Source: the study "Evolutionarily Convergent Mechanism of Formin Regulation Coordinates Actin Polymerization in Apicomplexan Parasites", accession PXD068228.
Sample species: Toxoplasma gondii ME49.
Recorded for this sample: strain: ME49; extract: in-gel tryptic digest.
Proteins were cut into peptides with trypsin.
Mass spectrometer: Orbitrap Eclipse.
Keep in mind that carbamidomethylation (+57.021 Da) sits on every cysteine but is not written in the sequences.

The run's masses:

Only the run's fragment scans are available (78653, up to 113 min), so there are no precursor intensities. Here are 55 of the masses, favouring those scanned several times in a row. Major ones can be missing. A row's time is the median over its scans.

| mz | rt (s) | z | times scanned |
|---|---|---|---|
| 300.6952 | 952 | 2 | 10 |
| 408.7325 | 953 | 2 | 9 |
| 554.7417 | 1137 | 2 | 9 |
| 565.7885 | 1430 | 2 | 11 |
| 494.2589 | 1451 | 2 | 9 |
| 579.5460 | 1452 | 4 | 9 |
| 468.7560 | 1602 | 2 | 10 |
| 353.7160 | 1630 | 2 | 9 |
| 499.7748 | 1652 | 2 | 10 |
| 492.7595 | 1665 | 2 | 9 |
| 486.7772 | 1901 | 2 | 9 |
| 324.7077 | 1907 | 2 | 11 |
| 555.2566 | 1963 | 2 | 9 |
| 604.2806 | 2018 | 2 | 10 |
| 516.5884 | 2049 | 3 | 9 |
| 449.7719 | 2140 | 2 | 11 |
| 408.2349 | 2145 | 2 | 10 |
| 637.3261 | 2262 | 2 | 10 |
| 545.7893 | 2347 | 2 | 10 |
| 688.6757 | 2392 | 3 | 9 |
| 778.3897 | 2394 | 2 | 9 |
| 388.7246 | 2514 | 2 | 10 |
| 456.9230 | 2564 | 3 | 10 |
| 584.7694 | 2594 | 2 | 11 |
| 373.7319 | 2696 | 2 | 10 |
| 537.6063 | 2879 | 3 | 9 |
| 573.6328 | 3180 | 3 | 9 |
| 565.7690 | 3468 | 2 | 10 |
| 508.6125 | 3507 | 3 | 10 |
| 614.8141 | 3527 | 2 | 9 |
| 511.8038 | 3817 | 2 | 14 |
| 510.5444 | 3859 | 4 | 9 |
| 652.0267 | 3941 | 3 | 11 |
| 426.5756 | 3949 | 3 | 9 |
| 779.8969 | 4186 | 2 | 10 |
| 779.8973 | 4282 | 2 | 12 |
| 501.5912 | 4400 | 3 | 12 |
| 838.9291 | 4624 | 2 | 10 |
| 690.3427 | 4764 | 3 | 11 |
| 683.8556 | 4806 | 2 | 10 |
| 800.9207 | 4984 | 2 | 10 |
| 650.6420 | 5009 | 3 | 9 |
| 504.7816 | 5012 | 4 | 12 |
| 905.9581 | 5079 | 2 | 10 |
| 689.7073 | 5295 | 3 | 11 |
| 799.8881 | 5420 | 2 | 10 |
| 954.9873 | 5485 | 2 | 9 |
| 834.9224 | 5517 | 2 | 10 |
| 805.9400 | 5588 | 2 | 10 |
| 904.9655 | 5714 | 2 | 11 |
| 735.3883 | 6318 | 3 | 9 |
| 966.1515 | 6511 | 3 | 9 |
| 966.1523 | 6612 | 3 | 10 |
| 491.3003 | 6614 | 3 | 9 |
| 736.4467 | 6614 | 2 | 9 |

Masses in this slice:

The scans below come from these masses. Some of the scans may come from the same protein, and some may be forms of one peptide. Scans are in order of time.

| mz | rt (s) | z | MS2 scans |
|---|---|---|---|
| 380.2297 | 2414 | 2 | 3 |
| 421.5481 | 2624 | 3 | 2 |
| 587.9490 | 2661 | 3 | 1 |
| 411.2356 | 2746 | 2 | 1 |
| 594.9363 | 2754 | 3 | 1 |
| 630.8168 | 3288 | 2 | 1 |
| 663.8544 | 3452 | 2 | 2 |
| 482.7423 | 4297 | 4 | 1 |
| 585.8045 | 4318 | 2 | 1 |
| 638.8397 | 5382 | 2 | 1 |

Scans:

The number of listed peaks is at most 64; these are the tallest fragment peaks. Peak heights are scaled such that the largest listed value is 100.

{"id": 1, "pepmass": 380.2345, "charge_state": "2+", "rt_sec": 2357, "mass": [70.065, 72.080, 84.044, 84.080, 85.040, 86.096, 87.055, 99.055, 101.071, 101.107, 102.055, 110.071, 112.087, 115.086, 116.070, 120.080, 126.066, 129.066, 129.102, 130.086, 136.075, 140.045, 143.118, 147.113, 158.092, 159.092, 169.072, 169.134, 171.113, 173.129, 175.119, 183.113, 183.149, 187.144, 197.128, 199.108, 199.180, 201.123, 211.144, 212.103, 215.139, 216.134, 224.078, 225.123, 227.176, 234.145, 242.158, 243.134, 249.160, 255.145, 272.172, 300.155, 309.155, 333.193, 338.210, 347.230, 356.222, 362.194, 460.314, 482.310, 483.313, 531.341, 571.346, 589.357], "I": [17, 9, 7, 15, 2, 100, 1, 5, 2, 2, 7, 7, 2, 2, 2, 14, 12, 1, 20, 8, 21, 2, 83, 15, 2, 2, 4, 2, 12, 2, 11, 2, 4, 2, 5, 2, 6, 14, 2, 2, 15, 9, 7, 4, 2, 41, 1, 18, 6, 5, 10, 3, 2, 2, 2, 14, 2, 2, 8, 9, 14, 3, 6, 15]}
Leading candidate: ELGILSK, 0.60; or other, 0.40
From: Uncharacterized protein (TGRH88_051550, A0A7J6JW22), if the peptide is right
Fragment annotation: 86.096 immonium L/I | 234.145 y2 | 129.102 y1-H2O | 243.134 b2 | 147.113 y1 | 84.080 immonium K-NH3 | 215.139 a2 | 347.230 y3 | 216.134 y2-H2O | 130.086 y1-NH3 | 460.314 y4 | 102.055 a1 | 84.044 immonium E-H2O | 225.123 b2-H2O | 300.155 b3 | 101.107 immonium K

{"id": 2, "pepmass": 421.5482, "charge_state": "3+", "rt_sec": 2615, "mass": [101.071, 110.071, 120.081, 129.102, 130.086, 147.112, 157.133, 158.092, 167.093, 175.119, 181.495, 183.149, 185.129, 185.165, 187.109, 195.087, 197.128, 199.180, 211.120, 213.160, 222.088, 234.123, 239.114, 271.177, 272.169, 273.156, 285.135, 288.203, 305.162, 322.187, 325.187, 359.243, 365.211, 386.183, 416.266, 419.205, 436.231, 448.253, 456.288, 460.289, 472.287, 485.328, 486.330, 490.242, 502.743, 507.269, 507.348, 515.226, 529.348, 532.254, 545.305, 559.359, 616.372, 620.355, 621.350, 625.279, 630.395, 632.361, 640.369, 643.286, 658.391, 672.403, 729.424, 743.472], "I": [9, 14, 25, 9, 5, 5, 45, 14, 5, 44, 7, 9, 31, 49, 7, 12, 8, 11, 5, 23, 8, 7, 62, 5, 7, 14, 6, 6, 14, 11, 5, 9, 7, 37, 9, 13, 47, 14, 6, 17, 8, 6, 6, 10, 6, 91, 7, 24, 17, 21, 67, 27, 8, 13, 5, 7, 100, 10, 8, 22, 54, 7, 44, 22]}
Leading candidate: THFEQIANFR, 0.99
From: Phosphodiesterase (TGME49_280410, A0A125YZR8)
Fragment annotation: 507.269 y4 | 239.114 b2 | 436.231 y3 | 175.119 y1 | 386.183 b3 | 120.081 immonium F | 515.226 b4 | 643.286 b5 | 158.092 y1-NH3 | 110.071 immonium H | 305.162 y2-NH3 | 620.355 y5 | 419.205 y3-NH3 | 322.187 y2 | 490.242 y4-NH3 | 101.071 immonium Q | 625.279 b5-H2O | 211.120 a2

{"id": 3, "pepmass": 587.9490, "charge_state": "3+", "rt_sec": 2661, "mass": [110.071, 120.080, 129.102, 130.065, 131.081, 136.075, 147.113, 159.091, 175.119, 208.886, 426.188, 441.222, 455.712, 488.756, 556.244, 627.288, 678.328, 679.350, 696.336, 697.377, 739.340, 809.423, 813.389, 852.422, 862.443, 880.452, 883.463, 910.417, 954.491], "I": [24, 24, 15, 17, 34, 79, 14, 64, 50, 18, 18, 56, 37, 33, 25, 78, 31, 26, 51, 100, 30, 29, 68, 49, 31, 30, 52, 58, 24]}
Leading candidate: SADIGHGTLPWADHER, 0.90
From: Phosphodiesterase (TGME49_280410, A0A125YZR8)
Fragment annotation: 627.288 y5 | 159.091 immonium W | 910.417 y7 | 441.222 y3 | 175.119 y1 | 852.422 b9 | 455.712 y7²⁺ | 131.081 a2 | 739.340 b8 | 556.244 y4 | 110.071 immonium H
Further peaks fit a co-eluting peptide: EGSHITAIAWGTQVHR, 3+, precursor 588.30. Ions: 696.336 b7 | 697.377 y6 | 880.452 b9 | 954.491 y8

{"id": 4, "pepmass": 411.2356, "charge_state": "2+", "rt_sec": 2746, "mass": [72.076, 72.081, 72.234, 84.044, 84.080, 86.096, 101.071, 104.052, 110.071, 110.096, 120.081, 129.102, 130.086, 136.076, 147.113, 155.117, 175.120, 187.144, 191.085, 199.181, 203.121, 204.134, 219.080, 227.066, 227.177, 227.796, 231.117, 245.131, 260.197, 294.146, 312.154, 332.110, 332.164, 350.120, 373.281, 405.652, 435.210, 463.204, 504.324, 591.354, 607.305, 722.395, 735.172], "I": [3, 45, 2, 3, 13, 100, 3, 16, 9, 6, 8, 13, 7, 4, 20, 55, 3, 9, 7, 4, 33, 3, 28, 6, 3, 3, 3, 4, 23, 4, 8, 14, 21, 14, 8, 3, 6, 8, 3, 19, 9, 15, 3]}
Leading candidate: VMSMIIK, 0.99
From: Phosphodiesterase (TGME49_280410, A0A125YZR8)
Fragment annotation: 86.096 immonium L/I | 72.081 immonium V | 203.121 a2 | 219.080 MS internal | 260.197 y2 | 332.164 SMI internal | 147.113 y1 | 591.354 y5 | 104.052 immonium M | 722.395 y6 | 350.120 MSM internal | 332.110 MSM-H2O internal | 84.080 immonium K-NH3 | 129.102 y1-H2O | 373.281 y3 | 463.204 MSMI internal | 191.085 MS-CO internal | 130.086 y1-NH3 | 199.181 II-CO internal | 245.131 MI internal | 227.177 II internal | 231.117 b2 | 504.324 y4

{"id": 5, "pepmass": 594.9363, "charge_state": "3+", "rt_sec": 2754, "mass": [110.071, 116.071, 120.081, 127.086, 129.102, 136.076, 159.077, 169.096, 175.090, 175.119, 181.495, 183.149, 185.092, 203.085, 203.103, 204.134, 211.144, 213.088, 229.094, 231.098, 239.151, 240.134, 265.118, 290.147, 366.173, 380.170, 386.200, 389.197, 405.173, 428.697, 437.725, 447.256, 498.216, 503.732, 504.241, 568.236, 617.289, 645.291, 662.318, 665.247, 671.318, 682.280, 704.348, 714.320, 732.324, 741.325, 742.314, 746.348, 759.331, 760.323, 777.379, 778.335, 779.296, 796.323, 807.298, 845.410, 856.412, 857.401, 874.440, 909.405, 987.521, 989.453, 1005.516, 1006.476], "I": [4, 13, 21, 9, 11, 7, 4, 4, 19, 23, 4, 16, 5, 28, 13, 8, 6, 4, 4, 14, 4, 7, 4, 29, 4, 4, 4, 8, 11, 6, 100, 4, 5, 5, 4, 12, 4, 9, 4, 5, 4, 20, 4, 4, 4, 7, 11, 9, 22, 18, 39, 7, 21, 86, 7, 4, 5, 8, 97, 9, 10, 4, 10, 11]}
Leading candidate: QKEEFDPINNYDDR, 0.99
From: Phosphodiesterase (TGME49_280410, A0A125YZR8)
Fragment annotation: 796.323 y6 | 290.147 y2 | 175.119 y1 | 759.331 b6-H2O | 779.296 y6-NH3 | 120.081 b2-H2O²⁺ | 682.280 y5 | 568.236 y4 | 405.173 y3 | 645.291 b5-NH3 | 909.405 y7 | 240.134 b2-NH3 | 136.076 immonium Y | 428.697 b7-H2O²⁺ | 503.732 y8²⁺ | 498.216 b4-NH3 | 185.092 b3-NH3²⁺ | 665.247 y5-NH3 | 239.151 b2-H2O | 386.200 b3 | 380.170 b6-H2O²⁺ | 662.318 b5

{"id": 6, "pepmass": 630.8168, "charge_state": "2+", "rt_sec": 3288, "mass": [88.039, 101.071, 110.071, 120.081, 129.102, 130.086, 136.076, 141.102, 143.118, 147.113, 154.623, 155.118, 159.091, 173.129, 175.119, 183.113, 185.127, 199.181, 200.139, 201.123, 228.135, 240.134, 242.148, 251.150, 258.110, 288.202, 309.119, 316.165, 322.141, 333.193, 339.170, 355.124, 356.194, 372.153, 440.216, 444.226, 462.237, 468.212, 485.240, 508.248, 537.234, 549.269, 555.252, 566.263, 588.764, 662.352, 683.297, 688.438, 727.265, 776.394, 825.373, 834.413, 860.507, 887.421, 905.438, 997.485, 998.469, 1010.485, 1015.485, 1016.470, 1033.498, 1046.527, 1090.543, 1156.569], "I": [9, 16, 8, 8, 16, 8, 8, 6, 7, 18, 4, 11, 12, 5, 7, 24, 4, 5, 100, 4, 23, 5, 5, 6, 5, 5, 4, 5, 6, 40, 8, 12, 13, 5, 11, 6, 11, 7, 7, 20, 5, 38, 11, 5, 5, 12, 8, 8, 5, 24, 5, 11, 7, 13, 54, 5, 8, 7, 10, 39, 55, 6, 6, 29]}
Leading candidate: NLQENISEWK, 0.99
From: Phosphodiesterase (TGME49_280410, A0A125YZR8)
Fragment annotation: 200.139 a2 | 1033.498 y8 | 905.438 y7 | 333.193 y2 | 1016.470 y8-NH3 | 549.269 y4 | 183.113 IS-H2O internal | 776.394 y6 | 228.135 b2 | 508.248 y8-H2O²⁺ | 147.113 y1 | 101.071 immonium Q | 129.102 y1-H2O | 887.421 y7-H2O | 356.194 b3 | 159.091 immonium W | 662.352 y5 | 462.237 y3 | 1015.485 y8-H2O | 130.086 y1-NH3 | 339.170 b3-NH3 | 468.212 b4-NH3 | 485.240 b4 | 444.226 y3-H2O | 242.148 LQ internal | 173.129 IS-CO internal | 316.165 y2-NH3 | 372.153 QEN internal | 258.110 QE internal | 201.123 IS internal

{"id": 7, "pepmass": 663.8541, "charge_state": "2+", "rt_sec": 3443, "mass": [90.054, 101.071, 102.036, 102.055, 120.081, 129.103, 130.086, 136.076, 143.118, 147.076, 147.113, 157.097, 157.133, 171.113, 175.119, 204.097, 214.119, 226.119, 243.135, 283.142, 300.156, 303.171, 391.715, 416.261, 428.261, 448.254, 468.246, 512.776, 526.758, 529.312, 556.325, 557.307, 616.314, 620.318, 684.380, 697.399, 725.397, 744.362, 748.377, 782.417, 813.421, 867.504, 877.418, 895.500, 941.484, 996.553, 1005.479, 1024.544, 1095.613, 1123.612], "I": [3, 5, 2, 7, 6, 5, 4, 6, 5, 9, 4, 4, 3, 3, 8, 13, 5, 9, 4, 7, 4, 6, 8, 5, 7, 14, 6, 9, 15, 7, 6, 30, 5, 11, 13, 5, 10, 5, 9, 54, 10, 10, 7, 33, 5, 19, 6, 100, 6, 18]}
Leading candidate: RASLEPAGLEVGGA, 0.99
From: Phosphodiesterase (TGME49_280410, A0A125YZR8)
Fragment annotation: 1024.544 b10 | 782.417 b8 | 895.500 b9 | 557.307 b5 | 996.553 a10 | 1123.612 b11 | 448.254 b9²⁺ | 204.097 y3 | 867.504 a9 | 725.397 b7 | 147.076 y2 | 226.119 PAG internal | 512.776 b10²⁺ | 391.715 b8²⁺ | 102.055 immonium E | 428.261 b4 | 529.312 a5 | 1095.613 a11 | 468.246 PAGLE internal | 303.171 y4 | 214.119 VGG internal | 143.118 GL-CO internal | 697.399 a7 | 129.103 VG-CO internal | 243.135 LE internal | 300.156 GLE internal | 157.097 VG internal | 171.113 GL internal | 90.054 y1
Further peaks fit a co-eluting peptide: GPQVAYAGLQQEQGM(ox)LQR, 3+, precursor 664.00. Ions: 175.119 y1 | 283.142 b3 | 416.261 y3 | 616.314 b6 | 620.318 y5 | 748.377 y6 | 877.418 y7 | 1005.479 y8

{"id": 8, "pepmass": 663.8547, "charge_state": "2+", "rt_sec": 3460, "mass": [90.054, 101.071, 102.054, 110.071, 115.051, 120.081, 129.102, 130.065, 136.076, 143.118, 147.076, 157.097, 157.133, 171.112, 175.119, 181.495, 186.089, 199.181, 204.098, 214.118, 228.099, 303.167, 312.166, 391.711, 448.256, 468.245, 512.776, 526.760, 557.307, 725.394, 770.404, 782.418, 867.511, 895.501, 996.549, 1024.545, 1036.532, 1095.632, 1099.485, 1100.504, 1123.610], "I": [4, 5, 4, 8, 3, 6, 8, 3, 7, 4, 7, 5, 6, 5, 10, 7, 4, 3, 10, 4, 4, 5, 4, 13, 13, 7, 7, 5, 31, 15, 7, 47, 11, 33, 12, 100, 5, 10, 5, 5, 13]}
The same precursor as scan 7 and at about the same time. The peaks in common include that scan's b9²⁺, b10, b10²⁺, b11, y1, y2, y3 and y4.
Leading candidate: RASLEPAGLEVGGA, 0.99
From: Phosphodiesterase (TGME49_280410, A0A125YZR8)
Fragment annotation: 1024.545 b10 | 782.418 b8 | 895.501 b9 | 557.307 b5 | 725.394 b7 | 391.711 b8²⁺ | 1123.610 b11 | 448.256 b9²⁺ | 996.549 a10 | 867.511 a9 | 204.098 y3 | 129.102 VG-CO internal | 770.404 y9 | 512.776 b10²⁺ | 468.245 PAGLE internal | 147.076 y2 | 303.167 y4 | 157.097 VG internal | 171.112 GL internal | 214.118 VGG internal | 143.118 GL-CO internal | 186.089 y3-H2O | 102.054 immonium E | 90.054 y1 | 115.051 GG internal

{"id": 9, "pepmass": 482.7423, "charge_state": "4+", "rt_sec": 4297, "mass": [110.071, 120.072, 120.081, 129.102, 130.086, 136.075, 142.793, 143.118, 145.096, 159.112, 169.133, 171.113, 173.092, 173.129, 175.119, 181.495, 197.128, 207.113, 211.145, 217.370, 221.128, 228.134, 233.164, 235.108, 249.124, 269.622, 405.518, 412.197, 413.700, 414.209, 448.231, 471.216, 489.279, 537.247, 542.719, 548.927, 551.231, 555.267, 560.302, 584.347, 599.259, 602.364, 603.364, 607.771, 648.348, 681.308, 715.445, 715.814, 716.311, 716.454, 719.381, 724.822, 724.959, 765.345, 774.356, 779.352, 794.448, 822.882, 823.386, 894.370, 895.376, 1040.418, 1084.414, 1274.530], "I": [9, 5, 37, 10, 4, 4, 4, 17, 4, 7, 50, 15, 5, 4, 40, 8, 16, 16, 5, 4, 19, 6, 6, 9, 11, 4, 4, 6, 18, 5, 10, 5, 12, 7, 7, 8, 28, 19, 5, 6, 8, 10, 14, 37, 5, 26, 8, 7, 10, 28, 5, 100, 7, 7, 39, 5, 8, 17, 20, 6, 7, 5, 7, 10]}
Leading candidate: LGLPVSFLCDRDQHDR, 0.99
From: Phosphodiesterase (TGME49_280410, A0A125YZR8)
Fragment annotation: 724.822 y11²⁺ | 169.133 PV-CO internal | 175.119 y1 | 774.356 y12²⁺ | 607.771 y9²⁺ | 120.081 immonium F | 551.231 y8²⁺ | 681.308 y10²⁺ | 823.386 y13²⁺ 13C | 555.267 y4 | 413.700 y6²⁺ | 143.118 a2 | 822.882 y13²⁺ | 197.128 PV internal | 207.113 SF-CO internal | 171.113 b2 | 716.311 y11-NH3²⁺ | 235.108 SF internal | 110.071 immonium H | 599.259 y9-NH3²⁺ | 548.927 y13³⁺ | 542.719 y8-NH3²⁺ | 1084.414 y8-NH3 | 537.247 y4-H2O | 765.345 y12-H2O²⁺ | 715.814 y11-H2O²⁺ | 471.216 y7²⁺ | 211.145 LP internal | 269.622 y4-NH3²⁺ | 405.518 y9³⁺

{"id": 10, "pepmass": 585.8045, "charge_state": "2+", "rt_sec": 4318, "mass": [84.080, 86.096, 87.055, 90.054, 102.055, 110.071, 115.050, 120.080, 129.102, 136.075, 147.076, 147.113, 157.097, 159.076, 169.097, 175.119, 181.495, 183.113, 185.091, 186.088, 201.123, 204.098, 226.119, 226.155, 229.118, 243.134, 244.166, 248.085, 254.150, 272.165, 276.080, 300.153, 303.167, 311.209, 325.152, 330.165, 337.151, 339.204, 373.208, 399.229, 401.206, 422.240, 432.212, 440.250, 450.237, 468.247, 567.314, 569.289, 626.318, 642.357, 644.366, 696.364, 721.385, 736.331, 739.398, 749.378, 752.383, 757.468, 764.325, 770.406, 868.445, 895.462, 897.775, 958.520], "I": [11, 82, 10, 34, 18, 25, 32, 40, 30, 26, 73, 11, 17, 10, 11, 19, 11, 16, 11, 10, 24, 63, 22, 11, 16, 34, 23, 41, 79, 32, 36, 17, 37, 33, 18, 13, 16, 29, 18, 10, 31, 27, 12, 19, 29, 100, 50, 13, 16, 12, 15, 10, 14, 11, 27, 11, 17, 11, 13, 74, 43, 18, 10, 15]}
Against scan 7, this peptide measures about 156.10 Da lighter. Shared peaks include scan 7's y1, y2, y3 and y4. Shifted by that mass: scan 7's b4 to 272.165 (b3 here), b5 to 401.206 (b4 here), b7 to 569.289 (b6 here), b8 to 626.318 (b7 here), b9 to 739.398 (b8 here).
Leading candidate: ASLEPAGLEVGGA, 0.99
From: Phosphodiesterase (TGME49_280410, A0A125YZR8)
Fragment annotation: 468.247 PAGLE internal | 86.096 immonium L/I | 254.150 b3-H2O | 770.406 y9 | 147.076 y2 | 204.098 y3 | 567.314 PAGLEV internal | 868.445 b9 | 303.167 y4 | 90.054 y1 | 243.134 LE internal | 272.165 b3 | 115.050 GG internal | 401.206 b4 | 129.102 VG-CO internal | 339.204 PAGL internal | 739.398 b8 | 201.123 SL internal | 244.166 a3 | 226.119 PAG internal | 373.208 a4 | 102.055 immonium E | 752.383 y9-H2O | 157.097 VG internal | 229.118 EV internal | 183.113 SL-H2O internal | 626.318 b7 | 721.385 b8-H2O | 569.289 b6 | 330.165 SLE internal | 432.212 y5 | 169.097 PA internal | 87.055 GG-CO internal | 159.076 b2 | 186.088 y3-H2O

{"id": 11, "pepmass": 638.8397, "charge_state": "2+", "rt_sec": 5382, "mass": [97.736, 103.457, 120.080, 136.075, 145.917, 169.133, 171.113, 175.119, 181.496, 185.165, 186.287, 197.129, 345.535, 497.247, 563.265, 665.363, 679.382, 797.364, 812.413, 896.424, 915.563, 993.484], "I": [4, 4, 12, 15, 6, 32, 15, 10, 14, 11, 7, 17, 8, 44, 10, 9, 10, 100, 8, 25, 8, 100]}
Against scan 9, the neutral mass is about 651.28 Da lighter. Recurring here: scan 9's b2 and y1. Shifted by that mass, divided by the ion's charge: scan 9's y13²⁺ to 497.247 (y8²⁺ here).
Leading candidate: LGLPVSFLCDR, 0.99
From: Phosphodiesterase (TGME49_280410, A0A125YZR8)
Fragment annotation: 993.484 y8 | 797.364 y6 | 497.247 y8²⁺ | 169.133 PV-CO internal | 896.424 y7 | 197.129 PV internal | 171.113 b2 | 120.080 immonium F | 563.265 y4 | 175.119 y1

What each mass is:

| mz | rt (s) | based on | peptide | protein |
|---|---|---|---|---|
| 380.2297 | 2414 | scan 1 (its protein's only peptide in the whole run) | ELGILSK (uncertain) | Uncharacterized protein (A0A7J6JW22), if the peptide is right (rests on one peptide) |
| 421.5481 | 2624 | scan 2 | THFEQIANFR | Phosphodiesterase (A0A125YZR8) |
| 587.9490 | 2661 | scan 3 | SADIGHGTLPWADHER | Phosphodiesterase (A0A125YZR8) |
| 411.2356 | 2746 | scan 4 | VMSMIIK | Phosphodiesterase (A0A125YZR8) |
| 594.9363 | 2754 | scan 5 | QKEEFDPINNYDDR | Phosphodiesterase (A0A125YZR8) |
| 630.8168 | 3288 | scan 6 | NLQENISEWK | Phosphodiesterase (A0A125YZR8) |
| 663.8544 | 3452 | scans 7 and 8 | RASLEPAGLEVGGA | Phosphodiesterase (A0A125YZR8) |
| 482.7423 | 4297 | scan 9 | LGLPVSFLCDRDQHDR | Phosphodiesterase (A0A125YZR8) |
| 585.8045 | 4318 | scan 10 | ASLEPAGLEVGGA | Phosphodiesterase (A0A125YZR8) |
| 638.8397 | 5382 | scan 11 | LGLPVSFLCDR | Phosphodiesterase (A0A125YZR8) |

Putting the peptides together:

- Scans 2, 3, 4, 5, 6, 7, 8, 9, 10 and 11: 9 peptides of Phosphodiesterase (TGME49_280410, A0A125YZR8). These scans cover residues 928-937, 941-954, 957-979, 998-1013, 1056-1065 and 1072-1085 of its 1085 residues.